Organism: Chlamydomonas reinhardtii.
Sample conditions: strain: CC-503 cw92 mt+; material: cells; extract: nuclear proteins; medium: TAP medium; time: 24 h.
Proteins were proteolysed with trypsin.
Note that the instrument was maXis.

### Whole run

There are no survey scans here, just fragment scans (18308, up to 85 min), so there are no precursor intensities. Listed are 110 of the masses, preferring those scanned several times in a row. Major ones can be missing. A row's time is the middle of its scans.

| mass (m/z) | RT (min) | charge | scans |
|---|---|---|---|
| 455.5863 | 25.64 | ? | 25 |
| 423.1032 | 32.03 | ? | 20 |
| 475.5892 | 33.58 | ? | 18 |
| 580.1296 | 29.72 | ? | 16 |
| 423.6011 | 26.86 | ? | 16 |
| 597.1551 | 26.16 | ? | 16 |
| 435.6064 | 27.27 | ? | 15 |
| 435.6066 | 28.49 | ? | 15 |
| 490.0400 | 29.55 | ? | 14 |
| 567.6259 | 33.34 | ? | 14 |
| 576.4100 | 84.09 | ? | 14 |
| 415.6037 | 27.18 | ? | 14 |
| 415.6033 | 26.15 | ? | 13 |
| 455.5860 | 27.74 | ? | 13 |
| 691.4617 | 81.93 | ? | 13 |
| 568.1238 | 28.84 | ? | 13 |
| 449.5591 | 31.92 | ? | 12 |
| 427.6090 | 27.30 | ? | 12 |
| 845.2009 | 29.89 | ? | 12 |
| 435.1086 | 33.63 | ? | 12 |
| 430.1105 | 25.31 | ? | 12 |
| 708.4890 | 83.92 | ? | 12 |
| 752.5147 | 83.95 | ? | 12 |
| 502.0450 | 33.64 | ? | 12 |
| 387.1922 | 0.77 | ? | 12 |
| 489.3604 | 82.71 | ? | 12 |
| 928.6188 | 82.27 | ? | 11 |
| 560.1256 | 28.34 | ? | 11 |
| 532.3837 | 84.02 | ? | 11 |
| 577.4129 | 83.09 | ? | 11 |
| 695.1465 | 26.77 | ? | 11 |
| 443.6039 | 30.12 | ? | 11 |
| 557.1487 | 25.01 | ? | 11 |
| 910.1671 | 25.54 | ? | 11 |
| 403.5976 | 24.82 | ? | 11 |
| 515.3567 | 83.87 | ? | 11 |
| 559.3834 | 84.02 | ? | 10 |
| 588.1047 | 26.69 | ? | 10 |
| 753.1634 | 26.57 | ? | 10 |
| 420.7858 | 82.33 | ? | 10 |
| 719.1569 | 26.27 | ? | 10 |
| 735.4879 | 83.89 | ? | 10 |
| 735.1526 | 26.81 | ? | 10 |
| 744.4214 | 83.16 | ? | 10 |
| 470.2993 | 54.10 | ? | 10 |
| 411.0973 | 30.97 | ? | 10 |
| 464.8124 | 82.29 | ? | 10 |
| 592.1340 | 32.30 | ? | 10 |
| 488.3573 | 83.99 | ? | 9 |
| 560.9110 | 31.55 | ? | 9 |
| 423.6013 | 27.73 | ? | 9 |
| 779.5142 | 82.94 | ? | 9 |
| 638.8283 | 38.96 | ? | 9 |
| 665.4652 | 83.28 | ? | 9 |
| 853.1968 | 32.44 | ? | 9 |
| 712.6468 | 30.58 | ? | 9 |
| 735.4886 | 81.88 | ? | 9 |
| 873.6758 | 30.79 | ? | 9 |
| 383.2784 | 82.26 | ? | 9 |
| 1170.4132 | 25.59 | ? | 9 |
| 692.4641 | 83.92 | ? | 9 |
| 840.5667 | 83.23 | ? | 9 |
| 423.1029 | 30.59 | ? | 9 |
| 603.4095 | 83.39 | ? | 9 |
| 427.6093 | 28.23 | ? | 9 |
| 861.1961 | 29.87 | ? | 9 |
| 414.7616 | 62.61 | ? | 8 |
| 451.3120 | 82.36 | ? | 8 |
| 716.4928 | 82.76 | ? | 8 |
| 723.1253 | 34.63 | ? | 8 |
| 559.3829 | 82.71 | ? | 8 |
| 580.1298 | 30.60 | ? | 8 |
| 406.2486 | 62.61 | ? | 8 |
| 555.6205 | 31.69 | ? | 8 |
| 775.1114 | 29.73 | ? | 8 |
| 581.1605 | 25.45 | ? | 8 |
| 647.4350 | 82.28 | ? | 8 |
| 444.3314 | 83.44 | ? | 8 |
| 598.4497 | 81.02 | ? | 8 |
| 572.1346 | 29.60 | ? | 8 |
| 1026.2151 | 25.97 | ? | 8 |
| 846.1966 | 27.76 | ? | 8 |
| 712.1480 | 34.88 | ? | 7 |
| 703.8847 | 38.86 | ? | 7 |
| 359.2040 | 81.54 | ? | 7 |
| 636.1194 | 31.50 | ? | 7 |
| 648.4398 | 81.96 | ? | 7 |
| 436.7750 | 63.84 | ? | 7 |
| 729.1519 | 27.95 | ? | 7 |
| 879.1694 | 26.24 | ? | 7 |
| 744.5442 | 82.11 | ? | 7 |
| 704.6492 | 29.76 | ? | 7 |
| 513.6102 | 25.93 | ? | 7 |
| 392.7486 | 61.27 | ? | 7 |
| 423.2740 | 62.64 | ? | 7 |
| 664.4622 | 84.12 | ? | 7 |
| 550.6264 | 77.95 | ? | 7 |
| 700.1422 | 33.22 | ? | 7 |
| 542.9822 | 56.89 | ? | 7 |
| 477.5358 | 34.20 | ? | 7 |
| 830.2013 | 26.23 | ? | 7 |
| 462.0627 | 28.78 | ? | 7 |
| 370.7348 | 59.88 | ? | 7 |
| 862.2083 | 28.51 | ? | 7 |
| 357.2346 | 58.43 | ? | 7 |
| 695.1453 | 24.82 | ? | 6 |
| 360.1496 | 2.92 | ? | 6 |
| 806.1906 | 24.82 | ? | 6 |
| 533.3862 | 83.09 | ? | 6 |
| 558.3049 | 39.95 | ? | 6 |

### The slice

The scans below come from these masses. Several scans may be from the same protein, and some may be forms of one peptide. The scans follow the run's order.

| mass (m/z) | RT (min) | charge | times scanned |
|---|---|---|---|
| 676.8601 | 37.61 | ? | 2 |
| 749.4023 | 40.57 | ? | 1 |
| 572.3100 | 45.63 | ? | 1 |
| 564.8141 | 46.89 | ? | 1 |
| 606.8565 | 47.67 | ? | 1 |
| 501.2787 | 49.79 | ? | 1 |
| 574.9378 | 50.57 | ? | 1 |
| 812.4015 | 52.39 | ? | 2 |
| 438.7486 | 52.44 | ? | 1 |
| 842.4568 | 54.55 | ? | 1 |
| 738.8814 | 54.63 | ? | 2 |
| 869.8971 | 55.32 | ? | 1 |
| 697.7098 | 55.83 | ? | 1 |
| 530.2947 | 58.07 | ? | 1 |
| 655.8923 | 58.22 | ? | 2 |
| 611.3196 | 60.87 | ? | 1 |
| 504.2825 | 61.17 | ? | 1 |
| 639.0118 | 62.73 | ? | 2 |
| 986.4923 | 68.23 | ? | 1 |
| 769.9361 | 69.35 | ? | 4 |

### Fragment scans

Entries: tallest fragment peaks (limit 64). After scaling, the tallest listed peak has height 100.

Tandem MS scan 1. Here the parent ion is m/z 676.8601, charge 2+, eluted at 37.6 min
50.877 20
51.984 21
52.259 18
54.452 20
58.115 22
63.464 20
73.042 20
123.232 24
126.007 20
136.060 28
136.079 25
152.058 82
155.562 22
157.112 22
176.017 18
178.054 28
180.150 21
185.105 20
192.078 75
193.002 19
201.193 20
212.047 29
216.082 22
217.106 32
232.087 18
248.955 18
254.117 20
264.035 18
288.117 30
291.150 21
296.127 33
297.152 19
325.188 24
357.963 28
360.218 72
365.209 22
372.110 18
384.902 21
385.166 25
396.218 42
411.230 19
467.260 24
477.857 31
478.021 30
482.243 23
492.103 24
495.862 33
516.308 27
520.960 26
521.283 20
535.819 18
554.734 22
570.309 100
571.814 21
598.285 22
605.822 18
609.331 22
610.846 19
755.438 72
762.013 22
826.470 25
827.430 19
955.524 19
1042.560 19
Marked peaks:
360.218,y4
516.308,y6 +GV
755.438,y9 +PAA
826.470,y10 +A
955.524,y11 +E
1042.560,y12 +S
570.309,y13++ +P
605.822,y14++ +A
598.285,b7
288.117,internal-SEA
297.152,internal-PAAG
467.260,internal-PAAGVA
What it could be:
#1 AAAPSEAPAAGVAAAK	0.99
Protein: U1-type domain-containing protein (CHLRE_02g088700v5, A0A2K3E139)

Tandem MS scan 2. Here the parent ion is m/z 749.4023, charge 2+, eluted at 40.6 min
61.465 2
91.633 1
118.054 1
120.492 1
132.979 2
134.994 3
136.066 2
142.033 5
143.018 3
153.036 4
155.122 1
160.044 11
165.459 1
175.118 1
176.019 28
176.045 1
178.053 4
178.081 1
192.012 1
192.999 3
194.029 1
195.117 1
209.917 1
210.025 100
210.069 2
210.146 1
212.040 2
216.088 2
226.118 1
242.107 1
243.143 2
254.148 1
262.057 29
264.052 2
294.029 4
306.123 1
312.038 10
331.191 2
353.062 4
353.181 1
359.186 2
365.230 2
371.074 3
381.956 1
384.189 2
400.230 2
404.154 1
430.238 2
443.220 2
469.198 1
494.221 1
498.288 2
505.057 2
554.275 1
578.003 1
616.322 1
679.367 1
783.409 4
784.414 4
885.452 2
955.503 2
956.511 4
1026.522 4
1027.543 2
Marked peaks:
175.118,y1 +R
400.230,y4 +PAG
783.409,y9
955.503,y11 +AT
1026.522,y12 +A
1027.543,b12
254.148,b3-H2O
What it could be:
#1 ISATVAATPASGAPAGR	0.90
Protein: S1 motif domain-containing protein (CHLRE_10g428750v5, A0A2K3D9Q2)

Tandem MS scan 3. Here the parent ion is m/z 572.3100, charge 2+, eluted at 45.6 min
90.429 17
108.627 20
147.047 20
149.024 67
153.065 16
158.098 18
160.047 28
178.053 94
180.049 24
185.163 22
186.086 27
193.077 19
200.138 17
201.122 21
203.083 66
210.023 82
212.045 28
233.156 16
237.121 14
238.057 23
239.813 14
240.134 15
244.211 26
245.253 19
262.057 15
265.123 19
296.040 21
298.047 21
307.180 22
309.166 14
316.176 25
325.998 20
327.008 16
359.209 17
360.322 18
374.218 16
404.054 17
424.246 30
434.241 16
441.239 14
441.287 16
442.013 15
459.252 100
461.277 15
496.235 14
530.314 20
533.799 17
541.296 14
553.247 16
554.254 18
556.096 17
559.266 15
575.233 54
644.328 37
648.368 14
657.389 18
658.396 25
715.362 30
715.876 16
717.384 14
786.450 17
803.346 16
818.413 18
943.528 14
Marked peaks:
459.252,y5
644.328,y7 +GQ
715.362,y8 +A
203.083,b2 +AM
441.239,y5-H2O
What it could be:
#1 AMLLAGQPGTGK	0.90
Protein: RuvB-like helicase (CHLRE_10g442700v5, A8II71)

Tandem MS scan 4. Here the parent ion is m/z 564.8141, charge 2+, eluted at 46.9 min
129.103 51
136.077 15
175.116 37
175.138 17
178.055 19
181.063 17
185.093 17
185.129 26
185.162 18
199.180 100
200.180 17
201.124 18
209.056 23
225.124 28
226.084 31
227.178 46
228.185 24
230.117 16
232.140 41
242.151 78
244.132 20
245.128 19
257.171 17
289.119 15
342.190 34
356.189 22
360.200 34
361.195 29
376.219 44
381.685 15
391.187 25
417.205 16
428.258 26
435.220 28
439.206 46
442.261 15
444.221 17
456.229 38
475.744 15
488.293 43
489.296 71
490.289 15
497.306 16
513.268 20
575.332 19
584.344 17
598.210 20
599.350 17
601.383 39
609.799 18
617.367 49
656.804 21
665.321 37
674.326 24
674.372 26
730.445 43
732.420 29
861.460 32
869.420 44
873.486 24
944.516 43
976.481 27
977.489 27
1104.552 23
Marked peaks: no assignments
What it could be: unidentified

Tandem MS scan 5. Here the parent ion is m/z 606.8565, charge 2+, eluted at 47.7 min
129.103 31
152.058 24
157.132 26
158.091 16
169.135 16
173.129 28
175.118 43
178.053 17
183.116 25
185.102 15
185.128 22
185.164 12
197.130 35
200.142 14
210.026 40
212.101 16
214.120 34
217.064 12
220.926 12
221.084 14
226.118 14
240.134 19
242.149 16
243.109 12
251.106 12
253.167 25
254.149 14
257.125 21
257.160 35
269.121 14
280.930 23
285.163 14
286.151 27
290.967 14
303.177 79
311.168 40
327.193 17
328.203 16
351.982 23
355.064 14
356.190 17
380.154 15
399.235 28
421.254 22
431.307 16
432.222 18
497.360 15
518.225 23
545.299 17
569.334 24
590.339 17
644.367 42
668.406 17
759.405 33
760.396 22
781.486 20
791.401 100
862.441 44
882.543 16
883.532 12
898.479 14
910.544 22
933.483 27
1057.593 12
Marked peaks:
175.118,y1 +R
303.177,y2 +Q
432.222,y3 +E
545.299,y4 +I
644.367,y5 +V
759.405,y6 +D
185.128,b2 +AL
569.334,b5 +IRD
668.406,b6 +V
781.486,b7 +I
910.544,b8 +E
158.091,y1-NH3
285.163,y2-H2O
286.151,y2-NH3
898.479,y7-NH3
157.132,a2
882.543,a8
What it could be:
#1 ALIRDVIEQR	0.99
Protein: Intron-binding protein aquarius (CHLRE_06g300750v5, A0A2K3DR41)

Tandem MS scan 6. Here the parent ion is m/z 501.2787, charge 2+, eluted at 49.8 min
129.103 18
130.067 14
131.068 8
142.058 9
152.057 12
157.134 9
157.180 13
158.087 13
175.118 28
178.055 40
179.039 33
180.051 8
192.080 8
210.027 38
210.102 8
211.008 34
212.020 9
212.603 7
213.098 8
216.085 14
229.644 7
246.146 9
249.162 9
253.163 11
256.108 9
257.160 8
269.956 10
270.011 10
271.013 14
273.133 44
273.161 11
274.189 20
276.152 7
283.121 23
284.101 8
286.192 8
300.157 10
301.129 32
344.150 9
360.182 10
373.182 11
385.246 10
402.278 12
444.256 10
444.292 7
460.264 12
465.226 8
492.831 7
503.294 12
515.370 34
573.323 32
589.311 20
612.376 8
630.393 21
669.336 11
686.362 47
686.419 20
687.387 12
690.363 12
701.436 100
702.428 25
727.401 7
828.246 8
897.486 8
Marked peaks:
175.118,y1 +R
402.278,y3 +VK
515.370,y4 +L
630.393,y5 +D
701.436,y6 +A
444.256,y7++ +W
301.129,b2 +NW
286.192,y2-NH3
612.376,y5-H2O
283.121,b2-H2O
284.101,b2-NH3
273.133,a2
What it could be:
#1 NWADLVKR	0.98
Protein: Dihydrolipoamide acetyltransferase component of pyruvate dehydrogenase complex (CHLRE_03g158900v5, A0A2K3DW88)

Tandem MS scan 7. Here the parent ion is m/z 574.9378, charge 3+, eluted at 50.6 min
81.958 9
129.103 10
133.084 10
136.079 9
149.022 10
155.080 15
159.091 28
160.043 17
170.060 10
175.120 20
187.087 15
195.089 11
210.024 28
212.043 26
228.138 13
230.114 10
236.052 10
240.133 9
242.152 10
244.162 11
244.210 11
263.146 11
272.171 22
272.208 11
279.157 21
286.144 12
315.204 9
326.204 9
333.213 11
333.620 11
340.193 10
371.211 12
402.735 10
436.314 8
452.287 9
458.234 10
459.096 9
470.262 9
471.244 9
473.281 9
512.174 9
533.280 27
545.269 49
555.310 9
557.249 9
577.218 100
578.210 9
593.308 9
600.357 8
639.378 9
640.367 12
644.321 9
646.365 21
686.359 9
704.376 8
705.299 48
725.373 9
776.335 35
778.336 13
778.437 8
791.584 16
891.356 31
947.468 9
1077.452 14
Marked peaks:
175.120,y1 +R
272.171,y2 +P
458.234,y4 +GE
545.269,y5 +S
705.299,y6 +C(+57.02)
776.335,y7 +A
891.356,y8 +D
1077.452,y9 +W
195.089,b2 +GH
533.280,b5 +PIQ
646.365,b6 +L
947.468,b8 +WD
452.287,internal-PIQL
159.091,imm W
What it could be:
#1 GHPIQLWDAC(+57.02)SGEPR	0.99
Protein: Uncharacterized protein (CHLRE_07g326350v5, A0A2K3DJK1)

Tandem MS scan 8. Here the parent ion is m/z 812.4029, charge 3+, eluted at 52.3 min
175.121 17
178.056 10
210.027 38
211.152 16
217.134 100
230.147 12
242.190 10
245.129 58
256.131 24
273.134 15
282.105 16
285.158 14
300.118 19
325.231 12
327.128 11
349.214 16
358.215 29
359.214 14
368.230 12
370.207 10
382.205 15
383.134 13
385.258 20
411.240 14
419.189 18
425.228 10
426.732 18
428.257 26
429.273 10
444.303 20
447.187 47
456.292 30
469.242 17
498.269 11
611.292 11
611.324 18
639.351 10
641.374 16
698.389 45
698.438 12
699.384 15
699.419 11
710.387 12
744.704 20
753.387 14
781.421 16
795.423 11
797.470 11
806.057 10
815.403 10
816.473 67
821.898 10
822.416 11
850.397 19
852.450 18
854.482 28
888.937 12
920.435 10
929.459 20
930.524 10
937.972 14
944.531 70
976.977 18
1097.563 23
Marked peaks:
175.121,y1 +R
385.258,y3 +PL
456.292,y4 +A
641.374,y6 +GQ
698.389,y7 +G
797.470,y8 +V
854.482,y9 +G
1097.563,y12 +GGE
639.351,b8
710.387,b9 +A
781.421,b10 +A
852.450,b11 +A
368.230,y3-NH3
What it could be:
#1 VPGTAAAAAAAAAEGGTGGEGVGGQAPLR	0.90
Protein: Intron-binding protein aquarius (CHLRE_06g300750v5, A0A2K3DR41)

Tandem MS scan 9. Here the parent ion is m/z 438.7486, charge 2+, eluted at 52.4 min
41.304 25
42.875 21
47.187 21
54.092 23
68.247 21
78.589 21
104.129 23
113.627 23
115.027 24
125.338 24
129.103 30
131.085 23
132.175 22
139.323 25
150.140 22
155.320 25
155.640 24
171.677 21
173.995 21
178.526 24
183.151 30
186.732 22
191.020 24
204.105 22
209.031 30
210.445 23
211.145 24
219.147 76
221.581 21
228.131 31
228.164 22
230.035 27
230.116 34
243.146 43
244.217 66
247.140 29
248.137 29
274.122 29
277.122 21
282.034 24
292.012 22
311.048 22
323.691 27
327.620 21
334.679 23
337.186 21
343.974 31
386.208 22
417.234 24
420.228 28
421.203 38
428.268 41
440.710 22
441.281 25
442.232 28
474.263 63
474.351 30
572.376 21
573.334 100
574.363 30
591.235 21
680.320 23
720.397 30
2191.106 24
Marked peaks:
573.334,y5
720.397,y6 +F
474.263,b5
386.208,y3-NH3
129.103,a2
What it could be:
#1 GVFVALDR	0.65
#2 something else	0.35
Protein: S1 motif domain-containing protein (CHLRE_10g428750v5, A0A2K3D9Q2), if the peptide is right

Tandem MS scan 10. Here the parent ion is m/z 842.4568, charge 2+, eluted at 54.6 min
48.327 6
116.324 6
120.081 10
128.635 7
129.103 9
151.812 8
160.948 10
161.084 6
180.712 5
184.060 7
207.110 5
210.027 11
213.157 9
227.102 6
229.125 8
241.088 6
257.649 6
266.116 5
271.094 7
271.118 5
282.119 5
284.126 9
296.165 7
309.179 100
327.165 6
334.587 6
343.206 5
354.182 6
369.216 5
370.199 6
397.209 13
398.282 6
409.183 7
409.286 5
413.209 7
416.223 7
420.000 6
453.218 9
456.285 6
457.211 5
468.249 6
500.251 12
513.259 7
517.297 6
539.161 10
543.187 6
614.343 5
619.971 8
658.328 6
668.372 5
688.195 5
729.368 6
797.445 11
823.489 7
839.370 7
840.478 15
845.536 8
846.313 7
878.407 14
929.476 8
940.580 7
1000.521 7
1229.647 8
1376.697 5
Marked peaks:
500.251,y5
658.328,y7 +GT
729.368,y8 +A
929.476,y10 +TV
1000.521,y11 +A
456.285,b4
What it could be:
#1 DLKVDLATVAGTGPNGR	0.90
Protein: Dihydrolipoamide acetyltransferase component of pyruvate dehydrogenase complex (CHLRE_03g158900v5, A0A2K3DW88)

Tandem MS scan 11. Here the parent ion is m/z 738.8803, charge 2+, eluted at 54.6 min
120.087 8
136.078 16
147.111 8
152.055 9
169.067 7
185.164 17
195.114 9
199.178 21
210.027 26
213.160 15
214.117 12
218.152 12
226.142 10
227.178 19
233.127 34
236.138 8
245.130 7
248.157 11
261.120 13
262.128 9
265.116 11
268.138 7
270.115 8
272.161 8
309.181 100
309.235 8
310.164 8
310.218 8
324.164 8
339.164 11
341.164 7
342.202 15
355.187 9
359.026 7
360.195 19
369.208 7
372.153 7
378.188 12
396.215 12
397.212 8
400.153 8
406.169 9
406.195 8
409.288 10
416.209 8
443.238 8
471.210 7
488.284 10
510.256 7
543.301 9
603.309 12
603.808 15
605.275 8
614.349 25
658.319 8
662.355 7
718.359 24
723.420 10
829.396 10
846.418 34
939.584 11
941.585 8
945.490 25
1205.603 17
Marked peaks:
360.195,y3 +QGR
605.275,y5 +NM
718.359,y6 +L
846.418,y7 +Q
945.490,y8 +V
1205.603,y10 +PY
603.309,y10++
272.161,b3 +LGT
369.208,b4 +P
829.396,y7-NH3
136.078,imm Y
603.808,y10++ M+1
What it could be:
#1 LGTPYVQLNMQGR	0.99
Protein: Intron-binding protein aquarius (CHLRE_06g300750v5, A0A2K3DR41)

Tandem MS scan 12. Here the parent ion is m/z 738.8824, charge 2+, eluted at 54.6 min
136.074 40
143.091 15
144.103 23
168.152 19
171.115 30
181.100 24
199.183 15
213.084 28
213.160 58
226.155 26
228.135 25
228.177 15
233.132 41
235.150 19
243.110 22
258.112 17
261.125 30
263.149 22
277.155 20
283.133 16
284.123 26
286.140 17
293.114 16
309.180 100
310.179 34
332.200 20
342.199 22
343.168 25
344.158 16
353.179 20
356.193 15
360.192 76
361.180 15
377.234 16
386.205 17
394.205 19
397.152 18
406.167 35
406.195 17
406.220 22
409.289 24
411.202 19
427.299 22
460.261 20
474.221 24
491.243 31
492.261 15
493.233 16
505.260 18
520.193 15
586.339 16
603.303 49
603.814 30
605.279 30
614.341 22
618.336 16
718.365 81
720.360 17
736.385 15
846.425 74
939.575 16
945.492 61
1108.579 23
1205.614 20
The same precursor as scan 11 and at about the same time. Shared peaks include that scan's y3, y5, y6, y7, y8, y10 and y10++.
Marked peaks:
360.192,y3 +QGR
491.243,y4 +M
605.279,y5 +N
718.365,y6 +L
846.425,y7 +Q
945.492,y8 +V
1205.614,y10 +PY
603.303,y10++
171.115,b2 +LG
343.168,y3-NH3
474.221,y4-NH3
356.193,internal-QLN
136.074,imm Y
What it could be:
#1 LGTPYVQLNMQGR	0.99
Protein: Intron-binding protein aquarius (CHLRE_06g300750v5, A0A2K3DR41)

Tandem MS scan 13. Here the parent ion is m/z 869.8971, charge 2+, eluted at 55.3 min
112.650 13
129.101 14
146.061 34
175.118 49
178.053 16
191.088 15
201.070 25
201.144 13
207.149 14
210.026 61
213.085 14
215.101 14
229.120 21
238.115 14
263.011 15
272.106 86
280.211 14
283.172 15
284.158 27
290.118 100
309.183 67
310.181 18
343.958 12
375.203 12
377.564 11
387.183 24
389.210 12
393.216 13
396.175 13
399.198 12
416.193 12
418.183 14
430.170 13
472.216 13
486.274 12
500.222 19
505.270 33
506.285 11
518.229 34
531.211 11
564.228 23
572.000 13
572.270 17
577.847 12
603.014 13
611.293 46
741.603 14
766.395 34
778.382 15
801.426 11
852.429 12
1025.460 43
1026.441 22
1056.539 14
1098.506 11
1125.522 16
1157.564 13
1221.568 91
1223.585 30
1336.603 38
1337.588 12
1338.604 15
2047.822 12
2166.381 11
Marked peaks:
175.118,y1 +R
505.270,y5
778.382,y7 +C(+57.02)L
1025.460,y9 +SC(+57.02)
1221.568,y11 +PV
611.293,y11++
1336.603,y12 +D
290.118,b3 +MSA
518.229,b5 +LD
201.070,b2-H2O
272.106,b3-H2O
500.222,b5-H2O
191.088,a2
229.120,internal-LD
What it could be:
#1 MSALDPVSC(+57.02)C(+57.02)LASTAR	0.90
Protein: Uncharacterized protein (CHLRE_07g326350v5, A0A2K3DJK1)

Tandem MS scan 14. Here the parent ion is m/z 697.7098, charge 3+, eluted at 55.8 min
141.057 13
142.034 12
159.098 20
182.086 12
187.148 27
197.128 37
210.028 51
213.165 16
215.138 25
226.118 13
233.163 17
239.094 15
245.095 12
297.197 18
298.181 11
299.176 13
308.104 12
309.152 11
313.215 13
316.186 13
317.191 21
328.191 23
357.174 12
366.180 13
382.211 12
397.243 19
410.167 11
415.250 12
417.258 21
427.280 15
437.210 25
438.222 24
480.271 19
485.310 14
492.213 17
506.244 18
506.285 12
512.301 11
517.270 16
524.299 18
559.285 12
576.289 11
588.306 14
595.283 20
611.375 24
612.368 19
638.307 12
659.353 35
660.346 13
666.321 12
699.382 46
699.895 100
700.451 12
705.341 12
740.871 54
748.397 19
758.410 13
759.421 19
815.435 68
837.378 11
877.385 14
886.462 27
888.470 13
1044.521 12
Marked peaks:
317.191,y3 +AAR
159.098,y3++
517.270,y5 +AE
588.306,y6 +A
659.353,y7 +A
758.410,y8 +V
815.435,y9 +G
886.462,y10 +A
1044.521,y12 +SA
740.871,y18++
888.470,y21++ +PVV
215.138,b2 +TI
316.186,b3 +T
512.301,b5 +PV
611.375,b6 +V
197.128,b2-H2O
298.181,b3-H2O
226.118,internal-PGA
309.152,internal-PGGP
397.243,internal-TPVV
437.210,internal-PGGPGA
What it could be:
#1 TITPVVPGGPGASAAGVAAAEAAR	0.90
Protein: Uncharacterized protein (CHLRE_02g115250v5, A0A2K3E392)

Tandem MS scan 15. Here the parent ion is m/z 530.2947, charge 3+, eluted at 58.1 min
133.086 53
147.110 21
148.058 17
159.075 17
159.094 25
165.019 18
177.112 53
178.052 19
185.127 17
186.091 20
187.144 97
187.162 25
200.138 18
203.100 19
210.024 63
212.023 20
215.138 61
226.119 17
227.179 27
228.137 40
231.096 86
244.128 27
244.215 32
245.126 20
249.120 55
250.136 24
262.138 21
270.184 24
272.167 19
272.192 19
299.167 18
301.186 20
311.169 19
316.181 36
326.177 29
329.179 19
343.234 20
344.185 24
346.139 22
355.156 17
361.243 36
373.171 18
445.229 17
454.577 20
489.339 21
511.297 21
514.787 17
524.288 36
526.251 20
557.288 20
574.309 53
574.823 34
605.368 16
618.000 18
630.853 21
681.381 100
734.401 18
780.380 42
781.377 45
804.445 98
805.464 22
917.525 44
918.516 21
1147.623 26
Marked peaks:
147.110,y1 +K
361.243,y3 +LT
489.339,y4 +K
804.445,y7 +AED
917.525,y8 +I
1147.623,y10 +TE
574.309,y10++
630.853,y11++ +L
681.381,y12++ +T
228.137,b3 +GGL
329.179,b4 +T
343.234,y3-H2O
514.787,y9-H2O++
311.169,b4-H2O
200.138,a3
301.186,a4
524.288,parent-H2O+++
373.171,internal-EDK
445.229,internal-TLTE
What it could be:
#1 GGLTLTEIAEDKLTK	0.99
Protein: Intron-binding protein aquarius (CHLRE_06g300750v5, A0A2K3DR41)

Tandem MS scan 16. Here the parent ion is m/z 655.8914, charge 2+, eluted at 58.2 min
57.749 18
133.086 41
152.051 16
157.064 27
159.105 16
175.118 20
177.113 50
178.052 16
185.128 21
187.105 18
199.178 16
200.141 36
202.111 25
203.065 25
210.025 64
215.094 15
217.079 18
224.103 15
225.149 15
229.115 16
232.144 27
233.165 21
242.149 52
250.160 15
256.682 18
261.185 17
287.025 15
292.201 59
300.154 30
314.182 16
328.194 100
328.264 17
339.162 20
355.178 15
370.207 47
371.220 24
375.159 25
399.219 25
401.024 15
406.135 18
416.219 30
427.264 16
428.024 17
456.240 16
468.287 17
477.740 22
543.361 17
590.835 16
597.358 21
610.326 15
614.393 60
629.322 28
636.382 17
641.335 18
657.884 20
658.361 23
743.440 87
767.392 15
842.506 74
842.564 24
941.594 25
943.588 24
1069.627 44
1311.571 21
Marked peaks:
175.118,y1 +R
543.361,y5
614.393,y6 +A
743.440,y7 +E
842.506,y8 +V
1069.627,y10 +QV
242.149,b2 +LQ
370.207,b3 +Q
328.194,y3-NH3
427.264,y4-NH3
590.835,y11-NH3++
300.154,internal-VEA
What it could be:
#1 LQQVVEAVVLGR	0.99
Protein: S1 motif domain-containing protein (CHLRE_10g428750v5, A0A2K3D9Q2)

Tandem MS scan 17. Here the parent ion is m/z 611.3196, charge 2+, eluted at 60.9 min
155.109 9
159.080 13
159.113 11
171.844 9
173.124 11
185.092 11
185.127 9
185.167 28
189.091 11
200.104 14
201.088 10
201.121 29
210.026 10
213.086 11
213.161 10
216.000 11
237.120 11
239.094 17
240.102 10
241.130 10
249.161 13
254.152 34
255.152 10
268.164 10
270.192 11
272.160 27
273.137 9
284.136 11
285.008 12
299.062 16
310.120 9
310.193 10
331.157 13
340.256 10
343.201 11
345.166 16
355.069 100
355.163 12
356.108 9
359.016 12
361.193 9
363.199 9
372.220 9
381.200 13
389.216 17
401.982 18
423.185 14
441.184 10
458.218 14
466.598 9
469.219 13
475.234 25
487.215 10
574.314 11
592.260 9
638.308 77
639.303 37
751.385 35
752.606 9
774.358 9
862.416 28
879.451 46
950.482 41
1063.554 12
Marked peaks:
361.193,y2 +WR
475.234,y3 +N
638.308,y4 +Y
751.385,y5 +L
879.451,y6 +Q
950.482,y7 +A
1063.554,y8 +L
272.160,b3 +ASL
343.201,b4 +A
458.218,y3-NH3
862.416,y6-NH3
254.152,b3-H2O
What it could be:
#1 ASLAQLYNWR	0.99
Protein: Intron-binding protein aquarius (CHLRE_06g300750v5, A0A2K3DR41)

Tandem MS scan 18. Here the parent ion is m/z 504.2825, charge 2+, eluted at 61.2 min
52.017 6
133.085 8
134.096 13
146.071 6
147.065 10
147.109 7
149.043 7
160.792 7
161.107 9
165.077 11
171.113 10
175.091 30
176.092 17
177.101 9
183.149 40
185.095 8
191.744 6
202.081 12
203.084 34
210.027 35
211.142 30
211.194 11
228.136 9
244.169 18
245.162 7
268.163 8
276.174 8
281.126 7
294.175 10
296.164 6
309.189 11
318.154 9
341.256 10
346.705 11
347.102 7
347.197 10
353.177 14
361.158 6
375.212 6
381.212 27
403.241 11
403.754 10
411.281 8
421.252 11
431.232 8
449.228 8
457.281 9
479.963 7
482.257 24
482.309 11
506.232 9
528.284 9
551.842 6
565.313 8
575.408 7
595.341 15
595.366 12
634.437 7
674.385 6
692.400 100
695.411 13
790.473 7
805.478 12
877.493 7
Marked peaks:
294.175,y2 +FK
381.212,y3 +S
482.257,y4 +T
595.341,y5 +L
692.400,y6 +P
346.705,y6++
805.478,y7 +L
403.241,y7++
203.084,b2 +MA
674.385,y6-H2O
175.091,a2
What it could be:
#1 MALPLTSFK	0.99
Protein: Intron-binding protein aquarius (CHLRE_06g300750v5, A0A2K3DR41)

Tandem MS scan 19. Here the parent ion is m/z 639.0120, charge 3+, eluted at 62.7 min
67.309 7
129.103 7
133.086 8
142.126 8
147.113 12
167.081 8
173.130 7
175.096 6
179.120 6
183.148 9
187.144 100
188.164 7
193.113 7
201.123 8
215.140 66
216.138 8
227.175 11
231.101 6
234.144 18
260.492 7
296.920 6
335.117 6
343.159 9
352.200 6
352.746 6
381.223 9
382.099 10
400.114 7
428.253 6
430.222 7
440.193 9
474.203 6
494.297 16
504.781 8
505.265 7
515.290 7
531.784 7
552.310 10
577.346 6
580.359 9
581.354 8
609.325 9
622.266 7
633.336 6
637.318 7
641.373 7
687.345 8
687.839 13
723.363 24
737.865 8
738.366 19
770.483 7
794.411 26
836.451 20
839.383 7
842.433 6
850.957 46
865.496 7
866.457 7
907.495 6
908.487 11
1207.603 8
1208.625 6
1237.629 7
Marked peaks:
147.113,y1 +K
234.144,y2 +S
494.297,y4 +LF
609.325,y5 +D
723.363,y6 +N
836.451,y7 +L
907.495,y8 +A
687.345,y12++
737.865,y13++ +T
794.411,y14++ +I
850.957,y15++ +L
215.140,b2 +TL
504.781,b9++
129.103,y1-H2O
216.138,y2-H2O
842.433,y15-NH3++
531.784,b10-NH3++
187.144,a2
633.336,parent-NH3+++
227.175,internal-LL
343.159,internal-LND
352.200,internal-ITH
440.193,internal-THSN
What it could be:
#1 TLLITHSNQALNDLFSK	0.99
Protein: Intron-binding protein aquarius (CHLRE_06g300750v5, A0A2K3DR41)

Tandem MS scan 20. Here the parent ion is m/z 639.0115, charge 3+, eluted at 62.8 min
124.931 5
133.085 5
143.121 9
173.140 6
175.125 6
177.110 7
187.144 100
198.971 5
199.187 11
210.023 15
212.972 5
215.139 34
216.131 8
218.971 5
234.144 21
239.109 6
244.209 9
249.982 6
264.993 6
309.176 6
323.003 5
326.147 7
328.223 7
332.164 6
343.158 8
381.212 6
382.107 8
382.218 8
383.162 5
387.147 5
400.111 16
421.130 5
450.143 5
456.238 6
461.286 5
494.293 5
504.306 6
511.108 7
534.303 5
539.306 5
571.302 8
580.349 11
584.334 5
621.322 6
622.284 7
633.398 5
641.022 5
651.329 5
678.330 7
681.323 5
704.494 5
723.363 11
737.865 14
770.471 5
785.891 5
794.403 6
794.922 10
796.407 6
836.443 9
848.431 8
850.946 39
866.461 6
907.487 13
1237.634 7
The same precursor as scan 19 and at about the same time. Shared peaks include scan 19's y2, y4, y6, y7, y8, y13++, y14++ and y15++.
Marked peaks:
234.144,y2 +SK
381.212,y3 +F
494.293,y4 +L
723.363,y6 +ND
836.443,y7 +L
907.487,y8 +A
737.865,y13++
794.403,y14++ +I
850.946,y15++ +L
215.139,b2 +TL
328.223,b3 +L
216.131,y2-H2O
678.330,y12-H2O++
785.891,y14-NH3++
187.144,a2
326.147,internal-THS
343.158,internal-LND
What it could be:
#1 TLLITHSNQALNDLFSK	0.99
Protein: Intron-binding protein aquarius (CHLRE_06g300750v5, A0A2K3DR41)

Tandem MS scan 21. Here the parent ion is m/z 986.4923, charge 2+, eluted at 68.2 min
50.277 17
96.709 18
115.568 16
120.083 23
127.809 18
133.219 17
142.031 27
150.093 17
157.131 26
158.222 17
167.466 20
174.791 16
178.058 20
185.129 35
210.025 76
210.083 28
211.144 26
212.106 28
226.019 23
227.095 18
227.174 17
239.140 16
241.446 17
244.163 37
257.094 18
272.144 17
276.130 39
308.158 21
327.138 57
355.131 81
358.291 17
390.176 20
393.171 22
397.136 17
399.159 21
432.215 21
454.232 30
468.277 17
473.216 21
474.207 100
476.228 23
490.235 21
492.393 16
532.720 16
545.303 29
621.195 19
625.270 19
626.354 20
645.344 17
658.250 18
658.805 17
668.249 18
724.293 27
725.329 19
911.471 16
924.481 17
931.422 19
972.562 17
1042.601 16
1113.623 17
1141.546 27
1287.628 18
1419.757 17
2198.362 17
Marked peaks:
432.215,y3 +QER
545.303,y4 +L
1042.601,y9
1113.623,y10 +A
185.129,b2 +AL
454.232,b5-H2O
157.131,a2
What it could be:
#1 ALESAEEEAAELLALQER	0.90
Protein: Protein SDA1 (CHLRE_06g277050v5, A0A2K3DNR0)

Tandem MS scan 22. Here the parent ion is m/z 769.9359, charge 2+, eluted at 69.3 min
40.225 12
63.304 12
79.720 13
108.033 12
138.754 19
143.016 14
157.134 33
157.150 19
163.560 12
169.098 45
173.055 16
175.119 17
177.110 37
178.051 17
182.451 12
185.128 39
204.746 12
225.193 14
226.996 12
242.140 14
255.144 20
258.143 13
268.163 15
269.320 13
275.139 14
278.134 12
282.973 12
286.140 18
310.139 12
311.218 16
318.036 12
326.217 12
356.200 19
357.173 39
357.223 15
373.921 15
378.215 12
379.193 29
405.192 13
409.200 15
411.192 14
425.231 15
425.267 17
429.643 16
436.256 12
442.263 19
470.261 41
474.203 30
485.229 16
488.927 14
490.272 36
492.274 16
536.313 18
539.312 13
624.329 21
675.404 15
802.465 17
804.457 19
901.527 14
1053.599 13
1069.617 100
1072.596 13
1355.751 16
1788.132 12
Marked peaks:
175.119,y1 +R
490.272,y4 +PAF
802.465,y7 +QAL
901.527,y8 +V
1069.617,y10 +PA
185.128,b2 +AL
357.173,b4 +GD
470.261,b5 +L
157.134,a2
442.263,a5
268.163,internal-PAV
286.140,internal-LGD
What it could be:
#1 ALGDLPAVQALPAFR	0.99
Protein: Intron-binding protein aquarius (CHLRE_06g300750v5, A0A2K3DR41)

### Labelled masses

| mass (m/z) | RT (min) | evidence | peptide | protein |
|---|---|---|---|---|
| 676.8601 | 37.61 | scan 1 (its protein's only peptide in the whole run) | AAAPSEAPAAGVAAAK | U1-type domain-containing protein (A0A2K3E139) (rests on one peptide) |
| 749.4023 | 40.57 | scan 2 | ISATVAATPASGAPAGR | S1 motif domain-containing protein (A0A2K3D9Q2) |
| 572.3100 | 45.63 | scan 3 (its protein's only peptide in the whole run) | AMLLAGQPGTGK | RuvB-like helicase (A8II71) (rests on one peptide) |
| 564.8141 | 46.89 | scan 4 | unknown | - |
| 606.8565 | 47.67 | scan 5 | ALIRDVIEQR | Intron-binding protein aquarius (A0A2K3DR41) |
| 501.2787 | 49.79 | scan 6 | NWADLVKR | Dihydrolipoamide acetyltransferase component of pyruvate dehydrogenase complex (A0A2K3DW88) |
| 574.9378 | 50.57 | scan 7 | GHPIQLWDAC(+57.02)SGEPR | Uncharacterized protein (A0A2K3DJK1) |
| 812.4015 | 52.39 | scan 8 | VPGTAAAAAAAAAEGGTGGEGVGGQAPLR | Intron-binding protein aquarius (A0A2K3DR41) |
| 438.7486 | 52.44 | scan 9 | GVFVALDR (uncertain) | S1 motif domain-containing protein (A0A2K3D9Q2), if the peptide is right |
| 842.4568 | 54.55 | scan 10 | DLKVDLATVAGTGPNGR | Dihydrolipoamide acetyltransferase component of pyruvate dehydrogenase complex (A0A2K3DW88) |
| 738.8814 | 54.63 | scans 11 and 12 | LGTPYVQLNMQGR | Intron-binding protein aquarius (A0A2K3DR41) |
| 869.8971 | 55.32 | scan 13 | MSALDPVSC(+57.02)C(+57.02)LASTAR | Uncharacterized protein (A0A2K3DJK1) |
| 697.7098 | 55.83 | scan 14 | TITPVVPGGPGASAAGVAAAEAAR | Uncharacterized protein (A0A2K3E392) |
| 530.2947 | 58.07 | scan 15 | GGLTLTEIAEDKLTK | Intron-binding protein aquarius (A0A2K3DR41) |
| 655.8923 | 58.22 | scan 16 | LQQVVEAVVLGR | S1 motif domain-containing protein (A0A2K3D9Q2) |
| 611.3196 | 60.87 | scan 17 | ASLAQLYNWR | Intron-binding protein aquarius (A0A2K3DR41) |
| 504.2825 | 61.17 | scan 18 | MALPLTSFK | Intron-binding protein aquarius (A0A2K3DR41) |
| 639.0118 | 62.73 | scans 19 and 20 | TLLITHSNQALNDLFSK | Intron-binding protein aquarius (A0A2K3DR41) |
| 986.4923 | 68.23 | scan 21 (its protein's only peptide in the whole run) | ALESAEEEAAELLALQER | Protein SDA1 (A0A2K3DNR0) (rests on one peptide) |
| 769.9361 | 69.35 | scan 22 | ALGDLPAVQALPAFR | Intron-binding protein aquarius (A0A2K3DR41) |

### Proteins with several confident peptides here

- Scans 2 and 16: 2 peptides of S1 motif domain-containing protein (CHLRE_10g428750v5, A0A2K3D9Q2). These scans cover residues 1113-1129 and 1268-1279 of its 2183 residues. Scan 9 may belong here too.
- Scans 5, 8, 11, 12, 15, 17, 18, 19, 20 and 22: 8 peptides of Intron-binding protein aquarius (CHLRE_06g300750v5, A0A2K3DR41). These scans cover residues 110-124, 859-867, 1064-1092, 1249-1265, 1528-1540, 1543-1552, 1555-1569 and 1637-1646 of its 1844 residues.
- Scans 6 and 10: 2 peptides of Dihydrolipoamide acetyltransferase component of pyruvate dehydrogenase complex (CHLRE_03g158900v5, A0A2K3DW88). These scans cover residues 198-214 and 388-395 of its 494 residues.
- Scans 7 and 13: 2 peptides of Uncharacterized protein (CHLRE_07g326350v5, A0A2K3DJK1). These scans cover residues 166-196 of its 422 residues.